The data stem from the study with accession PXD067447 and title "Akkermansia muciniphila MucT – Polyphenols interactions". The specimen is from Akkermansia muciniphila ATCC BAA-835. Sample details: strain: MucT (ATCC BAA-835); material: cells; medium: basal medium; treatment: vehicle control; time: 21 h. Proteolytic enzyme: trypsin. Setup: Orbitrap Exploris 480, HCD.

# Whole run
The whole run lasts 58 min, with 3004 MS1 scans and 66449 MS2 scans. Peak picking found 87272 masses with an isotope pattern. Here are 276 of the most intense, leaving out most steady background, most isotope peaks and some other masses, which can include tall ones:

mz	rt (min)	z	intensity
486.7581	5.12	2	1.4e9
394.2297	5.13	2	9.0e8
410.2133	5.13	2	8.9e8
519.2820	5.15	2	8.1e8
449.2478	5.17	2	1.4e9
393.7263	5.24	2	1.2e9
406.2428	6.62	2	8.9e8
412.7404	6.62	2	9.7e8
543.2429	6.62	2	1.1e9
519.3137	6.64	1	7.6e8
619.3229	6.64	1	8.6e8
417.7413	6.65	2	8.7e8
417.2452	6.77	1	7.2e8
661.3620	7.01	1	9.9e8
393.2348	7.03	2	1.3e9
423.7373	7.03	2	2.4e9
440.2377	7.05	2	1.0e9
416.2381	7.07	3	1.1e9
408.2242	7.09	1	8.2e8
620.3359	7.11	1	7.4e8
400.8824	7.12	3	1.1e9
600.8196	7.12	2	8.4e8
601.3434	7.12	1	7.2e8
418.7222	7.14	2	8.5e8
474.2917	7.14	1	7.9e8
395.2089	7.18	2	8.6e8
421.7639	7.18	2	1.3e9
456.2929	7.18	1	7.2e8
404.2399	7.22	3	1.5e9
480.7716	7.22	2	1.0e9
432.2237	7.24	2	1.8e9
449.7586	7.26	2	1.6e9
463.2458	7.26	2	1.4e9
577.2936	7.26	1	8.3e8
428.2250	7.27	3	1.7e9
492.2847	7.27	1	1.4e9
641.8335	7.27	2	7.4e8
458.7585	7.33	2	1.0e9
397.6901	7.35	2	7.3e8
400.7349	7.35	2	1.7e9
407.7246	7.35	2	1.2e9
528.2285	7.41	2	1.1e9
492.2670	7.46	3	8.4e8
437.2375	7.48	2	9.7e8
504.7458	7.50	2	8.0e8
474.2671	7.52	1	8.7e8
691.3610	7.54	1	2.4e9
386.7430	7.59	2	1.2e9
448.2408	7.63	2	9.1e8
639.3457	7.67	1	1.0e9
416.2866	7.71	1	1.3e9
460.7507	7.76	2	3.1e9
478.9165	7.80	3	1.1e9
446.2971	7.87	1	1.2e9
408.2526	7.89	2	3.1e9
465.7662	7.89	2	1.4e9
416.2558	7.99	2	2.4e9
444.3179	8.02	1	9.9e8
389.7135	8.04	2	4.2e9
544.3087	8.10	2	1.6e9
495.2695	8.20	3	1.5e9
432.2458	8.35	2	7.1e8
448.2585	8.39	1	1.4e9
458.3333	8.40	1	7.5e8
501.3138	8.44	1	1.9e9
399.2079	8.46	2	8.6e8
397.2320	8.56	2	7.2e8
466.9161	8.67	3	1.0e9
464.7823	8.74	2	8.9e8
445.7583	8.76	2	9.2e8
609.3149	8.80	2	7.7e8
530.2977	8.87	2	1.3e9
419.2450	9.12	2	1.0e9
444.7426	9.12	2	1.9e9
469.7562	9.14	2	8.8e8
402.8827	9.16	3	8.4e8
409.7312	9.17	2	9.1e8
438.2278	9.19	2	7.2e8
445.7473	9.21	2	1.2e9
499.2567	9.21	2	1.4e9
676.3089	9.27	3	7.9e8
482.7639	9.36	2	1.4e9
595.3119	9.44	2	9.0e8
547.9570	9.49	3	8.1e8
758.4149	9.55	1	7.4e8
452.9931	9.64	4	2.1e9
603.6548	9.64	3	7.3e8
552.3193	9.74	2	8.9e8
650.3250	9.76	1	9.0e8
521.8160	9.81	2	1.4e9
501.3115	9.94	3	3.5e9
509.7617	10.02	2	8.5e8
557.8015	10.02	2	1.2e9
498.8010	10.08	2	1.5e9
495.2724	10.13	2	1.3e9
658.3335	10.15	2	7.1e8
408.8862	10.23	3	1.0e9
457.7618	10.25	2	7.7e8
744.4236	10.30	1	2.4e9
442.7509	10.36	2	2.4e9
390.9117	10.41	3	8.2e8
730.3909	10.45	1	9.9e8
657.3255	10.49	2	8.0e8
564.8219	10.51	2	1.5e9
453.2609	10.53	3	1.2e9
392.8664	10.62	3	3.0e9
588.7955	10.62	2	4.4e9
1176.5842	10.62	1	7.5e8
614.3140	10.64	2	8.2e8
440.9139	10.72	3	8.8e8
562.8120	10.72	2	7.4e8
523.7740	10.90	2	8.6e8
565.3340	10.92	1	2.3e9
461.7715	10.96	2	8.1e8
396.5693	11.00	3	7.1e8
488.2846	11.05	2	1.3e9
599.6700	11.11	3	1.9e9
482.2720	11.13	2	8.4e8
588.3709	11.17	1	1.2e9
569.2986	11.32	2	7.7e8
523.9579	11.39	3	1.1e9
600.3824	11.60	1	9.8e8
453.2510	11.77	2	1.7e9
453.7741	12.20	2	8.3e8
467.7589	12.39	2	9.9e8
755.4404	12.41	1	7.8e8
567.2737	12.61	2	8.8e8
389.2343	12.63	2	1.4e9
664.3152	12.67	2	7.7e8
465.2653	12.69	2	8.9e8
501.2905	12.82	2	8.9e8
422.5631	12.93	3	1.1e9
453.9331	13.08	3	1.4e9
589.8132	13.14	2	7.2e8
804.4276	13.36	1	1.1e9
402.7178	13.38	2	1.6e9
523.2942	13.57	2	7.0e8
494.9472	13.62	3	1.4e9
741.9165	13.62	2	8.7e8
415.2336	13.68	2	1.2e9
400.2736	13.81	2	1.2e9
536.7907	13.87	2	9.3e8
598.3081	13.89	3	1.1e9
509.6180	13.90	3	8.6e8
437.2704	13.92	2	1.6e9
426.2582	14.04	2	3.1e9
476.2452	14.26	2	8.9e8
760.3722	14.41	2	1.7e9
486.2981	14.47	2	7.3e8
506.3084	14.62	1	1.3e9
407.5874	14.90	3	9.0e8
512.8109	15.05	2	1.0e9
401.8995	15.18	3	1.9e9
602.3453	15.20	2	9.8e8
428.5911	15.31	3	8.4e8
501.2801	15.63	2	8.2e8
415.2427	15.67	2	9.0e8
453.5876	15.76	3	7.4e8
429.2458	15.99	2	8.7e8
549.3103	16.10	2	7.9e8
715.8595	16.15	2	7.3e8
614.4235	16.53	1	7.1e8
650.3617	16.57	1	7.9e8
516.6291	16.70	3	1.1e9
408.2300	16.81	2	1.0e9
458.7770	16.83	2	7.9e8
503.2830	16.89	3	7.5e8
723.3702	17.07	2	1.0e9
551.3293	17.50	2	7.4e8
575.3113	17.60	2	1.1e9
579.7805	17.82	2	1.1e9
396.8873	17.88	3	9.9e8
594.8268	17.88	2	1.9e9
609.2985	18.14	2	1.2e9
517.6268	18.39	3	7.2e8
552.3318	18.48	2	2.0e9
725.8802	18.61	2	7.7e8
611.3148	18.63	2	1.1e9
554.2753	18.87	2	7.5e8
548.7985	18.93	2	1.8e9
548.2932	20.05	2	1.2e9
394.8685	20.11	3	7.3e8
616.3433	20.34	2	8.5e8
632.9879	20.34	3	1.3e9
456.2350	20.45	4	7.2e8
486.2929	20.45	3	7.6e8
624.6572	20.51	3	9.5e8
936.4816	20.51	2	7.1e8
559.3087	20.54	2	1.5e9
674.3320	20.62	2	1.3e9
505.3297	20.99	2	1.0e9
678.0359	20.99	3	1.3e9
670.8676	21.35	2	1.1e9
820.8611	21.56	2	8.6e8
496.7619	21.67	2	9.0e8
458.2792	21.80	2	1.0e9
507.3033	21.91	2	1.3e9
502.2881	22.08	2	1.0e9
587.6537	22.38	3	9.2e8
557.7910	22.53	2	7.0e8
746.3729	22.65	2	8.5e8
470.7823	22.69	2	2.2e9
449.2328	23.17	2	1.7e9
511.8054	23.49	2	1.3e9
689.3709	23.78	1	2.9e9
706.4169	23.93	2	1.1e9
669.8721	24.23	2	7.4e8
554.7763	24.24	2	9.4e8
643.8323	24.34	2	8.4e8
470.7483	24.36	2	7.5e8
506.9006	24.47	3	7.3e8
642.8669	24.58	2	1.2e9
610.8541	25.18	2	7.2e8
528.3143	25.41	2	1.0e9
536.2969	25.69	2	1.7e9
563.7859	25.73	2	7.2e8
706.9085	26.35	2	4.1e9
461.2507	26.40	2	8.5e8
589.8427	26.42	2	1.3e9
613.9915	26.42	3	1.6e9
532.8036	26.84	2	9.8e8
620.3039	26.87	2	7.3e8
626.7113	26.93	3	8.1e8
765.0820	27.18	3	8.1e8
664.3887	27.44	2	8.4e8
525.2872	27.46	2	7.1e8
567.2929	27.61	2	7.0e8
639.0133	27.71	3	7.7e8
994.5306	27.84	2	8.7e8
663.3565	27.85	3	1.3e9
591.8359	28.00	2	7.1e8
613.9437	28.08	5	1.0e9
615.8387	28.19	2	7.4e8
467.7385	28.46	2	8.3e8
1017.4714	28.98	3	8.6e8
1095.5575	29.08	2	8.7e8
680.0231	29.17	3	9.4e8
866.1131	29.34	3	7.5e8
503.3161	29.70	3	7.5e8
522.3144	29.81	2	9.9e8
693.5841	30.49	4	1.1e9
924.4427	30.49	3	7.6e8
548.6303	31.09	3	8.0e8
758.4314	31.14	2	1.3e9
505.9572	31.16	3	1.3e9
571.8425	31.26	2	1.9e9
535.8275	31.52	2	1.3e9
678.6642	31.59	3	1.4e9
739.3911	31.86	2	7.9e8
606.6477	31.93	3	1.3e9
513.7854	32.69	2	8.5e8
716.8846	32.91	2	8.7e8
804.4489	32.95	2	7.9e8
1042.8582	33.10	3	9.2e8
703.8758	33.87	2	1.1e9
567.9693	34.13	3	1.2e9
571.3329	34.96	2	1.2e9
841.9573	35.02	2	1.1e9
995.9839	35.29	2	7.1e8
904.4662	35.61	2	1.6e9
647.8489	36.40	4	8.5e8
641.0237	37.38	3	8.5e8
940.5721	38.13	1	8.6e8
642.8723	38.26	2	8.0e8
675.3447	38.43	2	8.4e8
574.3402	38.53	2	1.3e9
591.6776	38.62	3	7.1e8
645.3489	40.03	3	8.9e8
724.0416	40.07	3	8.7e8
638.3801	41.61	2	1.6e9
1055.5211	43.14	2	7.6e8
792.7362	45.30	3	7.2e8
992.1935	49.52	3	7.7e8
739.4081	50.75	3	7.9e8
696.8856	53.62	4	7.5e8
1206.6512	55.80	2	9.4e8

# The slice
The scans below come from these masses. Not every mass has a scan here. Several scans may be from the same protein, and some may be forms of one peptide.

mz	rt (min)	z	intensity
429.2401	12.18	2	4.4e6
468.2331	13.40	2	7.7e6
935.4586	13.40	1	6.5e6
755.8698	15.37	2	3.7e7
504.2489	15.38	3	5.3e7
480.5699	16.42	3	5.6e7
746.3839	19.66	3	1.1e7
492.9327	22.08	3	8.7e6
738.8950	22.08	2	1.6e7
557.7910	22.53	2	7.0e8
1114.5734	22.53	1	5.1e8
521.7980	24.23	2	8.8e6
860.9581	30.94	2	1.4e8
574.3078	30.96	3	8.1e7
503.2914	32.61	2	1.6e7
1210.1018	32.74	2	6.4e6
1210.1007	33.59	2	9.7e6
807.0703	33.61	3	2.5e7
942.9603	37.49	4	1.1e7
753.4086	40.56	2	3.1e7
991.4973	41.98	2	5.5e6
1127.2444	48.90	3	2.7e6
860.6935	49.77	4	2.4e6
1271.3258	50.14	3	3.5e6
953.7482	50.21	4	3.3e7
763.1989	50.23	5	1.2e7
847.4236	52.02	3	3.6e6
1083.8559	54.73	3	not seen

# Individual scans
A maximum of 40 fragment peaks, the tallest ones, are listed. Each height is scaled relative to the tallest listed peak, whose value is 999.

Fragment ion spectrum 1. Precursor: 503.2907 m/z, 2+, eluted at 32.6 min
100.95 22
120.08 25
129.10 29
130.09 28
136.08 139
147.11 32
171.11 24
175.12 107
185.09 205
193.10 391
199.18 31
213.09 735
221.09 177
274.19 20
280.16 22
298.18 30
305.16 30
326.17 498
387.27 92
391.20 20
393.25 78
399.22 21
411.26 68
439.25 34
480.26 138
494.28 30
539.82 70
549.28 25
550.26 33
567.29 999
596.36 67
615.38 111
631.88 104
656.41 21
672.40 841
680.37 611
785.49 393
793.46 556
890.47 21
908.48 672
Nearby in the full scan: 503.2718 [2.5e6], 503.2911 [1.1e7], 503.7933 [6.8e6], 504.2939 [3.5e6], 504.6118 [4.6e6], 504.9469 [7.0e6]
Peptide: GYLGLDIVR [almost certain]
Source protein: 2-alkenal reductase (Amuc_0810, B2UQA8)
Peak labels: y6 (672.40) | y7 (785.49) | a2 (193.10) | b2 (221.09) | immonium Y (136.08) | y5 (615.38) | y1 (175.12) | y3 (387.27) | y7^2+ (393.25) | p-18^2+ (494.28) | LGLD internal (399.22) | b4 (391.20) | y2 (274.19)

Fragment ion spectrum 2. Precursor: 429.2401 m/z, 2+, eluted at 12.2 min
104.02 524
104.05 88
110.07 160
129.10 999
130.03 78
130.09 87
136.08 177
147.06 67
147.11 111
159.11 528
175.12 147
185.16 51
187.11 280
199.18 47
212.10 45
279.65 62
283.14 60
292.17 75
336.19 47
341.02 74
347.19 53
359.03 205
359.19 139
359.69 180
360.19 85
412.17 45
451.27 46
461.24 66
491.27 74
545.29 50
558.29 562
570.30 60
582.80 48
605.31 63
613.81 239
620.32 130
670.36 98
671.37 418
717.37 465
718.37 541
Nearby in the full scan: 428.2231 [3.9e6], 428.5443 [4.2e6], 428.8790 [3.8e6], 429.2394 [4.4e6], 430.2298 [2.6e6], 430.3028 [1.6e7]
Peptide: SVLPNAEK [almost certain]
Source protein: 2-alkenal reductase (Amuc_0810, B2UQA8)
Peak labels: y1-18 (129.10) | y5 (558.29) | a2 (159.11) | y6 (671.37) | b2 (187.11) | y1 (147.11) | y1-17 (130.09) | y4 (461.24) | y5^2+ (279.65) | PNA internal (283.14) | y3 (347.19) | y6^2+ (336.19)

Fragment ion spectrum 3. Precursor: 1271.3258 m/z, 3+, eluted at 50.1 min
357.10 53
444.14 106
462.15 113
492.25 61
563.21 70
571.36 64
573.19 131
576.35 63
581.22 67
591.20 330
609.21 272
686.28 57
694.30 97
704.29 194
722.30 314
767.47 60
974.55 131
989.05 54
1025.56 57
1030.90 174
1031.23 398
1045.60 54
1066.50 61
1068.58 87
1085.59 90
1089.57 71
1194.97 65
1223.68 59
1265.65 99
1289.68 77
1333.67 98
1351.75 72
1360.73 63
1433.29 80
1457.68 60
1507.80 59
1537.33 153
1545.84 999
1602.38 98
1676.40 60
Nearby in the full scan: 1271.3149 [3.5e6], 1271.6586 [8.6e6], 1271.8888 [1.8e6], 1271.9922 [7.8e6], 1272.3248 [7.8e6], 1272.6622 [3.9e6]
Peptide: DDSGSFLPQYQELEIIKKNVFASIDQNGVGKLMK [highly likely]
Source protein: Pyruvate, phosphate dikinase (Amuc_1974, B2UNS1)
Peak labels: y27^2+ (1545.84) | b6-18 (591.20) | b7 (722.30) | b6 (609.21) | b7-18 (704.29) | y27-17^2+ (1537.33) | y9 (974.55) | b5 (462.15) | b5-18 (444.14) | p-17^3+ (1265.65) | y28^2+ (1602.38) | a7 (694.30) | y25^2+ (1433.29) | y12 (1289.68) | y24^2+ (1351.75) | y10 (1089.57) | a6 (581.22) | y5 (576.35) | y13 (1360.73) | y14 (1507.80) | y18^2+ (989.05) | y19^2+ (1045.60) | b4-18 (357.10)

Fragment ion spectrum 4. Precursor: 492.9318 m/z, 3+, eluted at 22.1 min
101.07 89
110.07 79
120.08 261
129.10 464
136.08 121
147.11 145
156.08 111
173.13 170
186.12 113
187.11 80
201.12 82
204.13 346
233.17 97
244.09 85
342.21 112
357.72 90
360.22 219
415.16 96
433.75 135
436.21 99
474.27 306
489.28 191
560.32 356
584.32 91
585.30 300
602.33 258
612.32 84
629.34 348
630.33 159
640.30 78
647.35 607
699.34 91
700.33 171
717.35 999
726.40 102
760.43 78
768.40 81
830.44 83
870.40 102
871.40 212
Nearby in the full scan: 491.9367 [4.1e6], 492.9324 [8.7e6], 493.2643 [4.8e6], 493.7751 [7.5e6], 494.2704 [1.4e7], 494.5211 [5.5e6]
Peptide: KNVFASIDQNGVGK [almost certain]
Source protein: Pyruvate, phosphate dikinase (Amuc_1974, B2UNS1)
Peak labels: y7 (717.35) | b6 (647.35) | y1-18 (129.10) | b5 (560.32) | b6-18 (629.34) | y2 (204.13) | y5 (474.27) | y6-17 (585.30) | immonium F (120.08) | y6 (602.33) | y4 (360.22) | b4 (489.28) | y7-17 (700.33) | SI-28 internal (173.13) | y1 (147.11) | y2-18 (186.12) | b3 (342.21) | DQNG internal (415.16) | y7-18 (699.34) | immonium Q (101.07) | DQ internal (244.09) | y8 (830.44) | SI internal (201.12) | y2-17 (187.11) | b7 (760.43)

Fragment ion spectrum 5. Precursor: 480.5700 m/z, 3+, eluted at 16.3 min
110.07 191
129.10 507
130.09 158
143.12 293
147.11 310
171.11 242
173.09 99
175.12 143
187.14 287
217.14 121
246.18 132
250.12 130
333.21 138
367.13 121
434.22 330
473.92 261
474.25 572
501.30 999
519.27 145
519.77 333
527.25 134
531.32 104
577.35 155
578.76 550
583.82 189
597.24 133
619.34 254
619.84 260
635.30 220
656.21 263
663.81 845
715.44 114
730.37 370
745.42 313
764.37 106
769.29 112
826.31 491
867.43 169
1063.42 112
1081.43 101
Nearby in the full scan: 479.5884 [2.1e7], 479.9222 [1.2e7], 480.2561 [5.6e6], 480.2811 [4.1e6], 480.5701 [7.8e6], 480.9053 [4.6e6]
Peptide: LGICGEHGGDPASVK [almost certain]
Source protein: Pyruvate, phosphate dikinase (Amuc_1974, B2UNS1)
Peak labels: y5 (501.30) | y14^2+ (663.81) | y12^2+ (578.76) | y1-18 (129.10) | y8 (730.37) | y9^2+ (434.22) | y1 (147.11) | a2 (143.12) | b2 (171.11) | y13^2+ (635.30) | immonium H (110.07) | y9 (867.43) | y1-17 (130.09) | y3 (333.21) | y11^2+ (527.25) | y2 (246.18) | HGGD internal (367.13)

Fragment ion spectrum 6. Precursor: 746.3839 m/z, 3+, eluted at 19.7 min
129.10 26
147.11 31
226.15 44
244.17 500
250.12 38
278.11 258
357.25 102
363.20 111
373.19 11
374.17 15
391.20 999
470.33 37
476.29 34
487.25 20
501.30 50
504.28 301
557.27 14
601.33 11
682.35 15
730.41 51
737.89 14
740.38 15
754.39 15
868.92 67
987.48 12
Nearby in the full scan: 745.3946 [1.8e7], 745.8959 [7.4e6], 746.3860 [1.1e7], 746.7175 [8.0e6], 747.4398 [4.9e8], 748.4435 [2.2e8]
Peptide: STRPDIKLGICGEHGGDPASVK [about even]
Source protein: Pyruvate, phosphate dikinase (Amuc_1974, B2UNS1), if the peptide is right
Peak labels: b17^2+ (868.92) | y5 (501.30) | y1 (147.11) | y1-18 (129.10) | p-18^3+ (740.38) | b14^2+ (754.39) | b5 (557.27) | b20-18^2+ (987.48)

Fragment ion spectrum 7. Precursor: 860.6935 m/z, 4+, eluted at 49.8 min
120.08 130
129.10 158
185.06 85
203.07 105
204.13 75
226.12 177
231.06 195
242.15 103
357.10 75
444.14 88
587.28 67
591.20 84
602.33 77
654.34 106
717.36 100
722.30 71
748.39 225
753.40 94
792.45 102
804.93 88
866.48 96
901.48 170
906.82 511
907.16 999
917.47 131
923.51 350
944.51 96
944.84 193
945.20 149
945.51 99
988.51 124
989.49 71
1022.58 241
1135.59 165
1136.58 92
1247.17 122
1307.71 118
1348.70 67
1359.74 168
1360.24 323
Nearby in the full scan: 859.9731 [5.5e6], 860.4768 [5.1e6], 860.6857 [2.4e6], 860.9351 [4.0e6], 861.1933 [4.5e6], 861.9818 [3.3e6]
Against scan 3, this peptide measures about 372.21 Da lighter. The peaks in common include that scan's b7. Moved by the same mass, divided by the ion's charge: scan 3's y9 to 602.33 (y6 here), y10 to 717.36 (y7 here), y12 to 917.47 (y9 here), y13 to 988.51 (y10 here), y25^2+ to 1247.17 (y22^2+ here).
Peptide: DDSGSFLPQYQELEIIKKNVFASIDQNGVGK [highly likely]
Source protein: Pyruvate, phosphate dikinase (Amuc_1974, B2UNS1)
Peak labels: y24^3+ isotope (907.16) | y24^3+ (906.82) | y24^2+ isotope (1360.24) | b2 (231.06) | y25^3+ isotope (944.84) | y24^2+ (1359.74) | y1-18 (129.10) | y9 (917.47) | immonium F (120.08) | y10 (988.51) | y22^2+ (1247.17) | a2 (203.07) | y7 (717.36) | y25^3+ (944.51) | b5-18 (444.14) | b6-18 (591.20) | y6 (602.33) | y2 (204.13) | b4-18 (357.10) | b26^3+ (989.49) | b7 (722.30) | y13 (1348.70)

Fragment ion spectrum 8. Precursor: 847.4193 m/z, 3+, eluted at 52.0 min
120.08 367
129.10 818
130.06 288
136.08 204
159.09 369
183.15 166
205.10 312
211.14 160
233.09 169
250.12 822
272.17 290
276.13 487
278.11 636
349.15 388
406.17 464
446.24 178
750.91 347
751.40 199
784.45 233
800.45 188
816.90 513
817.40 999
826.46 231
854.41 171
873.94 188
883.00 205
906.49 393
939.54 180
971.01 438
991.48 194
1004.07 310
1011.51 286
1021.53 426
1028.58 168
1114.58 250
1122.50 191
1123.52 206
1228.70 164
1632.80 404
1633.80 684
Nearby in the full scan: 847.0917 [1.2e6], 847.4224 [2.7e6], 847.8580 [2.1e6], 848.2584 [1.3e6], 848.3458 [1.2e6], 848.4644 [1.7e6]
Peptide: NYAGIGFAIPSN[+0.9840]LVMHSFEQICK [more likely than not]; or NYAGIGFAIPSNLVMHSFEQICK picked at isotope +1 [less likely]
Either deamidation, or the instrument picked a heavier isotope.
Source protein: 2-alkenal reductase (Amuc_0810, B2UQA8), if the peptide is right
Peak labels, taking the likeliest candidate: y14^2+ (817.40) | y2 (250.12) | y1-18 (129.10) | y14 (1633.80) | b2 (278.11) | GFA internal (276.13) | b4 (406.17) | b3 (349.15) | immonium F (120.08) | GF internal (205.10) | y18^2+ (1011.51) | immonium Y (136.08) | y8 (991.48) | y9 (1122.50) | y15^2+ (873.94) | y7 (854.41) | y2-17 (233.09) | IP-28 internal (183.15) | IP internal (211.14)

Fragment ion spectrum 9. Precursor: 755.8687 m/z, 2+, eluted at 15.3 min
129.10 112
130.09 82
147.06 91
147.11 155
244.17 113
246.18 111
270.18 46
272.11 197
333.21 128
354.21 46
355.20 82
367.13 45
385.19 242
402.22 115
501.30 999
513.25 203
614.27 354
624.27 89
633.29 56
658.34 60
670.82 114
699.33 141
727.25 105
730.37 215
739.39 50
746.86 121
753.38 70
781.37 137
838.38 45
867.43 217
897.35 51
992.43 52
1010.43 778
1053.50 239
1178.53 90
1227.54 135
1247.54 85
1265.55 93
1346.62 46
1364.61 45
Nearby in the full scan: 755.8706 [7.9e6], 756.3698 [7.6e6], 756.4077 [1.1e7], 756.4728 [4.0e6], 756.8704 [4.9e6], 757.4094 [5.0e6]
Compared with scan 5, this peptide measures about 71.03 Da heavier. Shared peaks include scan 5's y1, y2, y3, y5, y8 and y9. Shifted by that mass, divided by the ion's charge: that scan's y12^2+ to 614.27, y13^2+ to 670.82, y14^2+ to 699.33.
Peptide: LGIC[+71.0371]GEHGGDPASVK [highly likely]
Source protein: Pyruvate, phosphate dikinase (Amuc_1974, B2UNS1)
Peak labels: y5 (501.30) | b10 (1010.43) | y12^2+ (614.27) | y11 (1053.50) | y9 (867.43) | y8 (730.37) | y1 (147.11) | y14^2+ (699.33) | b7 (781.37) | y12 (1227.54) | y3 (333.21) | p-18^2+ (746.86) | y13^2+ (670.82) | y1-18 (129.10) | y2 (246.18) | b13 (1265.55) | b12 (1178.53) | b13-18^2+ (624.27) | b13-18 (1247.54) | y1-17 (130.09) | PASV internal (355.20) | b13^2+ (633.29) | b10-18 (992.43) | b14-18 (1346.62) | b14 (1364.61) | b8 (838.38) | HGGD internal (367.13)

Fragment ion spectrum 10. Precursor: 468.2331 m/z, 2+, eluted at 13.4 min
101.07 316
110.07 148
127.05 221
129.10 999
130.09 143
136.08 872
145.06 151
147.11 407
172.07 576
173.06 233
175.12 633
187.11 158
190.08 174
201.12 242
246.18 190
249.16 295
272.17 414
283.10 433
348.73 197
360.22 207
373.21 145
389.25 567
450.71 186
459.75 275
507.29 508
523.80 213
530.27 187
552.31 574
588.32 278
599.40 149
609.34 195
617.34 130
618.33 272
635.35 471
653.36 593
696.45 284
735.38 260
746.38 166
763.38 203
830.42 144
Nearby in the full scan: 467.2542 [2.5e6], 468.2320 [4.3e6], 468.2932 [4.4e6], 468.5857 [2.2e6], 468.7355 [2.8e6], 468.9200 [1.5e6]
Peptide: DGQQFNVK [almost certain]
Source protein: 2-alkenal reductase (Amuc_0810, B2UQA8)
Peak labels: y1-18 (129.10) | y4 (507.29) | y5 (635.35) | b3-18 (283.10) | y1 (147.11) | immonium Q (101.07) | y5-17 (618.33) | b2 (173.06) | y3 (360.22) | y2 (246.18) | y6-17 (746.38) | a2 (145.06) | y1-17 (130.09)

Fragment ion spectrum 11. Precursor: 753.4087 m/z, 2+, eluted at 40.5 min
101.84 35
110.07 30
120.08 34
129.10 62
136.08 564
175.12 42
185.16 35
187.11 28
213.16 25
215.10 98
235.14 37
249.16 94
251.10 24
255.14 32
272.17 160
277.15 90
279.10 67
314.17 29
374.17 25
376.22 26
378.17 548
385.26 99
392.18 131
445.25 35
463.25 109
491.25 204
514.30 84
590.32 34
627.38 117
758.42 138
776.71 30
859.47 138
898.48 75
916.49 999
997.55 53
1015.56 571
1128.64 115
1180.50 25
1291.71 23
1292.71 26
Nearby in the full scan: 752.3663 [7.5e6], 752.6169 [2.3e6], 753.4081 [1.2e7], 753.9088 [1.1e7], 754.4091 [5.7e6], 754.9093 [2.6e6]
Peptide: VDYLVGTMIEIPR [almost certain]
Source protein: Pyruvate, phosphate dikinase (Amuc_1974, B2UNS1)
Peak labels: y8 (916.49) | y9 (1015.56) | immonium Y (136.08) | b3 (378.17) | b4 (491.25) | y2 (272.17) | y6 (758.42) | y7 (859.47) | DYL internal (392.18) | y5 (627.38) | y10 (1128.64) | a4 (463.25) | y3 (385.26) | b2 (215.10) | YL-28 internal (249.16) | YL internal (277.15) | y4 (514.30) | y8-18 (898.48) | DY internal (279.10) | y9-18 (997.55) | y1 (175.12) | LV-28 internal (185.16) | b5 (590.32) | y2-17 (255.14) | a2 (187.11) | y11 isotope (1292.71) | YLV internal (376.22) | LV internal (213.16) | DY-28 internal (251.10) | y11 (1291.71)

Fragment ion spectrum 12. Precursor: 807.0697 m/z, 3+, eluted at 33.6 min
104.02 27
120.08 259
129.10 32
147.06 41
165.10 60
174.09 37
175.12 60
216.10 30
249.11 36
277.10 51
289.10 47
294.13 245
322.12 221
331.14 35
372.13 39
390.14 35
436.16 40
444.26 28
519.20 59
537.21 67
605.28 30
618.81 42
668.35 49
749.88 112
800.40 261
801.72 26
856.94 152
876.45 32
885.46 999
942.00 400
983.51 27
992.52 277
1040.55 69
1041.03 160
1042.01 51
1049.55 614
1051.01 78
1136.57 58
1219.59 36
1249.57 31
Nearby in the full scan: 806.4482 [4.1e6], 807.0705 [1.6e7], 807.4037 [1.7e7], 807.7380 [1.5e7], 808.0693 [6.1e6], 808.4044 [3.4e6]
Peptide: FC[+71.0371]NTLGLTYVSCSPYRVPTAR [highly likely]
Source protein: Pyruvate, phosphate dikinase (Amuc_1974, B2UNS1)
Peak labels: y16^2+ (885.46) | y19^2+ (1049.55) | y17^2+ (942.00) | y18^2+ (992.52) | y14^2+ (800.40) | immonium F (120.08) | a2 (294.13) | b2 (322.12) | y19-17^2+ (1041.03) | y15^2+ (856.94) | y13^2+ (749.88) | y19-18^2+ (1040.55) | b4 (537.21) | y1 (175.12) | y3-18^2+ (165.10) | b4-18 (519.20) | y20^2+ (1136.57) | y12^2+ (668.35) | C[+71.0371]N internal (289.10) | y11^2+ (618.81) | b3 (436.16) | y11-17 (1219.59) | y16-18^2+ (876.45) | NT internal (216.10) | y4 (444.26) | y18-18^2+ (983.51)

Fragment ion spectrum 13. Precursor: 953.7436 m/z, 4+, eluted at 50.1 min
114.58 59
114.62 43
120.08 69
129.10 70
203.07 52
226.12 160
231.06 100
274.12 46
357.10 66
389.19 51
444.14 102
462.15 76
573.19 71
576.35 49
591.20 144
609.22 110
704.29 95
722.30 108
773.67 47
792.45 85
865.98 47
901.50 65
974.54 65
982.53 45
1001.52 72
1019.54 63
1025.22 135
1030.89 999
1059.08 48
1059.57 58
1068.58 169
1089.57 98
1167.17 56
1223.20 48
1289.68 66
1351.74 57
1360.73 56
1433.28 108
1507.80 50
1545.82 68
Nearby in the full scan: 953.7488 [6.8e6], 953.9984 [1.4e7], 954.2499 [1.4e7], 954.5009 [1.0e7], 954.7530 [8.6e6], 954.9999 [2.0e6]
The same neutral mass as scan 3, at another charge and at about the same time. Shared peaks include scan 3's y9, y10, y12, y13, y14, y24^2+, y25^2+ and y27^2+.
Peptide: DDSGSFLPQYQELEIIKKNVFASIDQNGVGKLMK [highly likely]
Source protein: Pyruvate, phosphate dikinase (Amuc_1974, B2UNS1)
Peak labels: y27^3+ (1030.89) | y28^3+ (1068.58) | PQ internal (226.12) | b6-18 (591.20) | b6 (609.22) | b7 (722.30) | y25^2+ (1433.28) | b5-18 (444.14) | b2 (231.06) | y10 (1089.57) | b7-18 (704.29) | b5 (462.15) | y1-18 (129.10) | immonium F (120.08) | y27^2+ (1545.82) | y12 (1289.68) | b4-18 (357.10) | y24^3+ (901.50) | y9 (974.54) | y24^2+ (1351.74) | y13 (1360.73) | a2 (203.07) | PQY internal (389.19) | y14 (1507.80) | y5 (576.35) | y22^2+ (1223.20)

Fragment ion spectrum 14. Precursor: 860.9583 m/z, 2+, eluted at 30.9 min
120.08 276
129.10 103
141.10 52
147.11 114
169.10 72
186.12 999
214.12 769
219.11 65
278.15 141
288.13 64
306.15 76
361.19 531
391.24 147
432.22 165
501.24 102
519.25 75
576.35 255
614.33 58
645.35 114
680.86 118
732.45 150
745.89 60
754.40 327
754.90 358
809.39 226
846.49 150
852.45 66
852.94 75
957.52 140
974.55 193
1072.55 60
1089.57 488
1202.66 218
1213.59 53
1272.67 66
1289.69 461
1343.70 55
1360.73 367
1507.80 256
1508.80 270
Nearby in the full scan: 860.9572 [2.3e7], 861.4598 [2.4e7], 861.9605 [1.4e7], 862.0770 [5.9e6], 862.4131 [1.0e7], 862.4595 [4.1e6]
Against scan 13, this peptide measures about 2091.04 Da lighter. Recurring here: that scan's y5, y9, y10, y12, y13 and y14.
Peptide: NVFASIDQNGVGKLMK [almost certain]
Source protein: Pyruvate, phosphate dikinase (Amuc_1974, B2UNS1)
Peak labels: a2 (186.12) | b2 (214.12) | b3 (361.19) | y10 (1089.57) | y12 (1289.69) | y13 (1360.73) | y14^2+ isotope (754.90) | y14^2+ (754.40) | immonium F (120.08) | y14 isotope (1508.80) | y14 (1507.80) | y5 (576.35) | y11 (1202.66) | y9 (974.55) | b4 (432.22) | y7 (732.45) | y8 (846.49) | y3 (391.24) | y2 (278.15) | y9-17 (957.52) | y13^2+ (680.86) | y1 (147.11) | y12^2+ (645.35) | y1-18 (129.10) | b5-18 (501.24) | FAS internal (306.15) | p-17^2+ (852.45) | FA internal (219.11) | FAS-18 internal (288.13) | y14-17^2+ (745.89) | y10-17 (1072.55) | b6-18 (614.33) | y13-17 (1343.70)

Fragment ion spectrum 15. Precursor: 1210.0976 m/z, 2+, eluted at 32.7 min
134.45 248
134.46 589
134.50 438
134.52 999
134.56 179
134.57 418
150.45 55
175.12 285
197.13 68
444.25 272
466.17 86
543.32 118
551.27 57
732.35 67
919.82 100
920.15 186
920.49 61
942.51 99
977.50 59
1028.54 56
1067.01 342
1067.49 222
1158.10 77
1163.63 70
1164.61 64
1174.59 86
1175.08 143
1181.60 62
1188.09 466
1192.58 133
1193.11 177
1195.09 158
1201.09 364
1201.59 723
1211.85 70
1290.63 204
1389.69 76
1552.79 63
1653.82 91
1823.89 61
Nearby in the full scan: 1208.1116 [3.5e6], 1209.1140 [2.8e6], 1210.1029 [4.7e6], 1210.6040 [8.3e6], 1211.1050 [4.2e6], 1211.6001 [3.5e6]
Peptide: FCNTLGLTYVSC[+71.0371]SPYRVPTAR [about even]
Source protein: Pyruvate, phosphate dikinase (Amuc_1974, B2UNS1), if the peptide is right
Peak labels: p-17^2+ (1201.59) | p-18^2+ (1201.09) | y1 (175.12) | y4 (444.25) | y11-17 (1290.63) | y5 (543.32) | y8-17 (942.51) | b4 (466.17) | y12-17 (1389.69) | y16-17 (1823.89) | y17^2+ (977.50)

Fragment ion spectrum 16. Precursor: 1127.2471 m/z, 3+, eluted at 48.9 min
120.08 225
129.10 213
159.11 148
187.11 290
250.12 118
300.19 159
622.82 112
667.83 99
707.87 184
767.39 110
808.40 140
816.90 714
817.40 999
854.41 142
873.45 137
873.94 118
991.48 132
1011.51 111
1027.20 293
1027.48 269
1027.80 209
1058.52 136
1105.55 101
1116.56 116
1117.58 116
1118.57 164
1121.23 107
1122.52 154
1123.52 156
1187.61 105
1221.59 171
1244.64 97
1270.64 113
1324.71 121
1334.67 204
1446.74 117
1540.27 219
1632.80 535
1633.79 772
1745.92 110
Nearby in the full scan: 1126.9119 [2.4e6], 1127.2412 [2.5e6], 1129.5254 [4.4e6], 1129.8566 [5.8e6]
Peptide: SVLPNAEKNYAGIGFAIPSN[+0.9840]LVMHSFEQICK picked at isotope +1 [more likely than not]; or SVLPNAEKNYAGIGFAIPSNLVMHSFEQICK picked at isotope +2 [less likely]
Either deamidation, or the instrument picked a heavier isotope.
Source protein: 2-alkenal reductase (Amuc_0810, B2UQA8)
Peak labels, taking the likeliest candidate: y14^2+ (817.40) | y14 (1633.79) | b2 (187.11) | immonium F (120.08) | y28^2+ (1540.27) | y1-18 (129.10) | y11 (1334.67) | b14^2+ (707.87) | y10 (1221.59) | b3 (300.19) | y9 isotope (1123.52) | y9 (1122.52) | a2 (159.11) | y7 (854.41) | b16-17^2+ (808.40) | b17^2+ (873.45) | y8 (991.48) | y15^2+ (873.94) | y2 (250.12) | b10 (1116.56) | y23^2+ (1270.64) | b12^2+ (622.82) | y18^2+ (1011.51) | b17 (1745.92) | y6 (767.39) | p-17^3+ (1121.23) | b11 (1187.61) | y11^2+ (667.83) | b12 (1244.64)

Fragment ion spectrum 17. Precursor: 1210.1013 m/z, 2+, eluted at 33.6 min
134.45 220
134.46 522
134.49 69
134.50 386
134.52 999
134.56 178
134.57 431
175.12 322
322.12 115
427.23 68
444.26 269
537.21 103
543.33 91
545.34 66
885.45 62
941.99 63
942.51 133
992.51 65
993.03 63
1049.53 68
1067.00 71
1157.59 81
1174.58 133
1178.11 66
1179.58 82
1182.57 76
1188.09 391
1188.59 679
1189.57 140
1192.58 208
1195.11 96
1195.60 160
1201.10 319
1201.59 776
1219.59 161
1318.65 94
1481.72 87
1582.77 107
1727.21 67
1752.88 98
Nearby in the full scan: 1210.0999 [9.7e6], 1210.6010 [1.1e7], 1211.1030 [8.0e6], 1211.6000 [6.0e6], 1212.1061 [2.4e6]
Peptide: FC[+71.0371]NTLGLTYVSCSPYRVPTAR [about even]
Source protein: Pyruvate, phosphate dikinase (Amuc_1974, B2UNS1), if the peptide is right
Peak labels: p-17^2+ (1201.59) | y1 (175.12) | p-18^2+ (1201.10) | y4 (444.26) | y11-17 (1219.59) | y8-17 (942.51) | b2 (322.12) | y14-17 (1582.77) | b4 (537.21) | y16-17 (1752.88) | y12-17 (1318.65) | y5 (543.33) | y13-17 (1481.72) | y19^2+ (1049.53) | y4-17 (427.23) | y18^2+ (992.51) | y17^2+ (941.99) | y16^2+ (885.45)

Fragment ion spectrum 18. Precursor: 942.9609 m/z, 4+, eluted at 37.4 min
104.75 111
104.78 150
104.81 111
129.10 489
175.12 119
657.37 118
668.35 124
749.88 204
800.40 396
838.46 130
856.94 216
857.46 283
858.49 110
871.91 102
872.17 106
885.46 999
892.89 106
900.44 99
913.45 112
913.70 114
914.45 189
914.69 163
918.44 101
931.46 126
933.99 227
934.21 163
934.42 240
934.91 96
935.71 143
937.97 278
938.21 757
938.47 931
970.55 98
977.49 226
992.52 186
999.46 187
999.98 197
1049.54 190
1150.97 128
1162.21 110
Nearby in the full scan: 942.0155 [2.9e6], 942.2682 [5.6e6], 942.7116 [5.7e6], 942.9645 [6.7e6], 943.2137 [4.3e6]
Against scan 12, this peptide measures about 1349.63 Da heavier. Recurring here: that scan's y1, y12^2+, y13^2+, y14^2+, y15^2+, y16^2+, y18^2+ and y19^2+.
Peptide: LGICGEHGGDPASVKFCNTLGLTYVSCSPYRVPTAR [about even]
Source protein: Pyruvate, phosphate dikinase (Amuc_1974, B2UNS1), if the peptide is right
Peak labels: y16^2+ (885.46) | p-18^4+ (938.47) | y14^2+ (800.40) | y15^2+ (856.94) | y13^2+ (749.88) | y19^2+ (1049.54) | y18^2+ (992.52) | y35^4+ (914.69) | y12^2+ (668.35) | y1 (175.12) | y33^4+ (872.17) | y34^4+ (900.44)

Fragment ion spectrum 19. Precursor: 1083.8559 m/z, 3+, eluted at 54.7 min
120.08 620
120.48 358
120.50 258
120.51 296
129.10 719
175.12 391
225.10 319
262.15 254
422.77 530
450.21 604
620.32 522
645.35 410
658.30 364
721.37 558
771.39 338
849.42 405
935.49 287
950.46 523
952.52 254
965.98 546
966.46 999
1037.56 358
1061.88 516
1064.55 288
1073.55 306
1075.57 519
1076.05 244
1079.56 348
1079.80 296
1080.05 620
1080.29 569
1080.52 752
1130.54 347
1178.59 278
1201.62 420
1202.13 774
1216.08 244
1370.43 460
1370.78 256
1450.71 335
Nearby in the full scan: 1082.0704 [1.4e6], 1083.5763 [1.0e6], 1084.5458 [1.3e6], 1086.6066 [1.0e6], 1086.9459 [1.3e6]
Peptide: AAVTADEIAETAQFFSFGTNDLTQTGLGMSR [highly likely]
Source protein: Pyruvate, phosphate dikinase (Amuc_1974, B2UNS1)
Peak labels: y20-18^2+ (1080.52) | immonium F (120.08) | y4 (450.21) | y7 (721.37) | y9 (950.46) | y6 (620.32) | y8 (849.42) | y1 (175.12) | b7 (658.30) | b8 (771.39) | y14 (1450.71) | y11 (1178.59) | y2 (262.15)

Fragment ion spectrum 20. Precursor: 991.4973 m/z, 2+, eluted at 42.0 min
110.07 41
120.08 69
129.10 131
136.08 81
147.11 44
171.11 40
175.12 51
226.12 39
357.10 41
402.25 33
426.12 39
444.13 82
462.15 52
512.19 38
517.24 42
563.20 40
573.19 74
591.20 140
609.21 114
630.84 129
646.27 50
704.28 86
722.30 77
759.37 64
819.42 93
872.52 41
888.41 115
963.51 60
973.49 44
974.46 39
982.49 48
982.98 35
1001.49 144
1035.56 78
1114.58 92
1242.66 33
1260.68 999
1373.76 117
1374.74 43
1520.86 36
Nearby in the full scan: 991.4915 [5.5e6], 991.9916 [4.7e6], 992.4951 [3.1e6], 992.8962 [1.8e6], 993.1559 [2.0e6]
Compared with scan 13, this peptide measures about 1829.97 Da lighter. Recurring here: that scan's b5, b6 and b7. Shifted by that mass, divided by the ion's charge: that scan's y27^2+ to 630.84 (y10^2+ here).
Peptide: DDSGSFLPQYQELEIIK [highly likely]
Source protein: Pyruvate, phosphate dikinase (Amuc_1974, B2UNS1)
Peak labels: y10 (1260.68) | b6-18 (591.20) | y1-18 (129.10) | y10^2+ (630.84) | y11 (1373.76) | b6 (609.21) | b7-18 (704.28) | b5-18 (444.13) | immonium Y (136.08) | y8 (1035.56) | b7 (722.30) | immonium F (120.08) | PQYQEL internal (759.37) | b5 (462.15) | p-18^2+ (982.49) | y1 (147.11) | PQYQ internal (517.24) | b4-18 (357.10) | PQ internal (226.12) | p-17^2+ (982.98)

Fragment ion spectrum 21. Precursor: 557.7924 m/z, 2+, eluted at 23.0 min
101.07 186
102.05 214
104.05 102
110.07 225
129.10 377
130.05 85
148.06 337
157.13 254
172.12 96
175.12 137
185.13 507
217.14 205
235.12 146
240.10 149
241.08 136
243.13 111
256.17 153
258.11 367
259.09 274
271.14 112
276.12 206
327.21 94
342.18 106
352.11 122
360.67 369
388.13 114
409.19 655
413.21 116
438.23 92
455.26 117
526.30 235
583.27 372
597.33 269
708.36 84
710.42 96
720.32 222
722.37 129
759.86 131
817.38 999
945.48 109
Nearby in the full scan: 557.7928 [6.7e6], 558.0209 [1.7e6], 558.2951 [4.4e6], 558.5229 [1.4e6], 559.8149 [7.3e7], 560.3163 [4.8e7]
Peptide: LAAAQAALEQE [almost certain]
Source protein: Pyruvate, phosphate dikinase (Amuc_1974, B2UNS1)
Peak labels: b2 (185.13) | y2-18 (258.11) | y1 (148.06) | y2-17 (259.09) | b7 (597.33) | a2 (157.13) | b6 (526.30) | immonium E (102.05) | y2 (276.12) | immonium Q (101.07) | b3 (256.17) | b5 (455.26) | y3-17 (388.13) | AAQ internal (271.14) | AAAQ internal (342.18) | b8 (710.42) | b5-17 (438.23) | y1-18 (130.05)

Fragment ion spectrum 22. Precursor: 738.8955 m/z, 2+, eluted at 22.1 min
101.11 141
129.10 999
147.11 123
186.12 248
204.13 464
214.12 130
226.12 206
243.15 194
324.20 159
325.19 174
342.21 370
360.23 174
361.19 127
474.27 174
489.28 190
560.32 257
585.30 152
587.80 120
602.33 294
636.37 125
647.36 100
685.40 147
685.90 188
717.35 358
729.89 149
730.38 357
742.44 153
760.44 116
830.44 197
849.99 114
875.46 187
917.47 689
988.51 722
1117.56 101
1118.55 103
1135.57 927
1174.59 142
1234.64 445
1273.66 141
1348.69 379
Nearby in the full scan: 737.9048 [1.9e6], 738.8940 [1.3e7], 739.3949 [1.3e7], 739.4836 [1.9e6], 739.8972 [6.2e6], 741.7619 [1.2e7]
The same neutral mass as scan 4, at another charge and at about the same time. The peaks in common include scan 4's b7, y1, y2, y4, y5, y6, y7 and y8.
Peptide: KNVFASIDQNGVGK [almost certain]
Source protein: Pyruvate, phosphate dikinase (Amuc_1974, B2UNS1)
Peak labels: y1-18 (129.10) | y11 (1135.57) | y10 (988.51) | y9 (917.47) | y2 (204.13) | y12 (1234.64) | y13 (1348.69) | b3 (342.21) | y7 (717.35) | p-17^2+ (730.38) | y6 (602.33) | b5 (560.32) | y2-18 (186.12) | b2-17 (226.12) | y8 (830.44) | b2 (243.15) | b4 (489.28) | b8 (875.46) | b3-17 (325.19) | y5 (474.27) | y4 (360.23) | b3-18 (324.20) | y6-17 (585.30) | p-18^2+ (729.89) | b11 (1174.59) | a1 (101.11) | b12 (1273.66) | NV internal (214.12) | NVF internal (361.19) | y1 (147.11) | b11^2+ (587.80) | b7 (760.44) | y11-17 (1118.55) | b10 (1117.56) | b6 (647.36)

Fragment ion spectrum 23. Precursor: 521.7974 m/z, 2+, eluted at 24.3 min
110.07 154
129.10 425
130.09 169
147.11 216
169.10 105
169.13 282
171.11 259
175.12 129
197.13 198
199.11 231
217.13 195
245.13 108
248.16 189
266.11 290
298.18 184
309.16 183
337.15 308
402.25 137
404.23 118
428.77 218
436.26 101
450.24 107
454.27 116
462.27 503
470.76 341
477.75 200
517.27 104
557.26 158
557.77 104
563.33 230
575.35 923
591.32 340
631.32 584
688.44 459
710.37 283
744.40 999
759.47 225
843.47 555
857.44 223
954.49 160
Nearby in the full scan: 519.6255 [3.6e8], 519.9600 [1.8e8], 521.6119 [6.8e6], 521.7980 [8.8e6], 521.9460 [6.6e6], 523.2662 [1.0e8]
Peptide: EGPALLTVSR [almost certain]
Source protein: 2-alkenal reductase (Amuc_0810, B2UQA8)
Peak labels: y5 (575.35) | y4 (462.27) | y6 (688.44) | b4-18 (337.15) | b3-18 (266.11) | y7 (759.47) | y8^2+ (428.77) | y1 (175.12) | y2-17 (245.13) | b5-18 (450.24)

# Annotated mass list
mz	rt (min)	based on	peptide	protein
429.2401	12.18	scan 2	SVLPNAEK	2-alkenal reductase (B2UQA8)
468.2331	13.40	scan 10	DGQQFNVK	2-alkenal reductase (B2UQA8)
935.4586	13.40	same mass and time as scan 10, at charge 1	DGQQFNVK	2-alkenal reductase (B2UQA8)
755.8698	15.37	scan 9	LGIC[+71.0371]GEHGGDPASVK	Pyruvate, phosphate dikinase (B2UNS1)
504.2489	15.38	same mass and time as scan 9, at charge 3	LGIC[+71.0371]GEHGGDPASVK	Pyruvate, phosphate dikinase (B2UNS1)
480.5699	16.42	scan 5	LGICGEHGGDPASVK	Pyruvate, phosphate dikinase (B2UNS1)
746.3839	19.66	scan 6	STRPDIKLGICGEHGGDPASVK (uncertain)	Pyruvate, phosphate dikinase (B2UNS1), if the peptide is right
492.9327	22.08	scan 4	KNVFASIDQNGVGK	Pyruvate, phosphate dikinase (B2UNS1)
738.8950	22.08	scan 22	KNVFASIDQNGVGK	Pyruvate, phosphate dikinase (B2UNS1)
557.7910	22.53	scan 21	LAAAQAALEQE	Pyruvate, phosphate dikinase (B2UNS1)
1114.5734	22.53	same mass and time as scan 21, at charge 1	LAAAQAALEQE	Pyruvate, phosphate dikinase (B2UNS1)
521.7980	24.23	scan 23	EGPALLTVSR	2-alkenal reductase (B2UQA8)
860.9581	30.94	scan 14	NVFASIDQNGVGKLMK	Pyruvate, phosphate dikinase (B2UNS1)
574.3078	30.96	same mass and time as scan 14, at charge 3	NVFASIDQNGVGKLMK	Pyruvate, phosphate dikinase (B2UNS1)
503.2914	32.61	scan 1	GYLGLDIVR	2-alkenal reductase (B2UQA8)
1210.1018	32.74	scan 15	FCNTLGLTYVSC[+71.0371]SPYRVPTAR (only a guess)	Pyruvate, phosphate dikinase (B2UNS1), if the peptide is right
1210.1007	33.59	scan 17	FC[+71.0371]NTLGLTYVSCSPYRVPTAR (only a guess)	Pyruvate, phosphate dikinase (B2UNS1), if the peptide is right
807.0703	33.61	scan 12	FC[+71.0371]NTLGLTYVSCSPYRVPTAR	Pyruvate, phosphate dikinase (B2UNS1)
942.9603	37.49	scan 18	LGICGEHGGDPASVKFCNTLGLTYVSCSPYRVPTAR (uncertain)	Pyruvate, phosphate dikinase (B2UNS1), if the peptide is right
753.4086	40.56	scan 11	VDYLVGTMIEIPR	Pyruvate, phosphate dikinase (B2UNS1)
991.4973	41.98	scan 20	DDSGSFLPQYQELEIIK	Pyruvate, phosphate dikinase (B2UNS1)
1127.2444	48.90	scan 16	SVLPNAEKNYAGIGFAIPSN[+0.9840]LVMHSFEQICK picked at isotope +1 (uncertain)	2-alkenal reductase (B2UQA8)
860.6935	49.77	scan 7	DDSGSFLPQYQELEIIKKNVFASIDQNGVGK	Pyruvate, phosphate dikinase (B2UNS1)
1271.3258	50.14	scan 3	DDSGSFLPQYQELEIIKKNVFASIDQNGVGKLMK	Pyruvate, phosphate dikinase (B2UNS1)
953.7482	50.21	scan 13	DDSGSFLPQYQELEIIKKNVFASIDQNGVGKLMK	Pyruvate, phosphate dikinase (B2UNS1)
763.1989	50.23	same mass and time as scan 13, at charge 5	DDSGSFLPQYQELEIIKKNVFASIDQNGVGKLMK	Pyruvate, phosphate dikinase (B2UNS1)
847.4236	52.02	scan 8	NYAGIGFAIPSN[+0.9840]LVMHSFEQICK (uncertain)	2-alkenal reductase (B2UQA8), if the peptide is right
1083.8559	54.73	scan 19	AAVTADEIAETAQFFSFGTNDLTQTGLGMSR	Pyruvate, phosphate dikinase (B2UNS1)

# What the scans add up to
- Scans 1, 2, 10, 16 and 23: 5 peptides of 2-alkenal reductase (Amuc_0810, B2UQA8). These scans cover residues 234-264, 271-279 and 441-458 of its 487 residues. Scan 8 may belong here too.
- Scans 3, 4, 5, 7, 9, 11, 12, 13, 14, 19, 20, 21 and 22: 10 peptides of Pyruvate, phosphate dikinase (Amuc_1974, B2UNS1). These scans cover residues 776-853 and 868-914 of its 914 residues. Scans 6, 15, 17 and 18 may belong here too.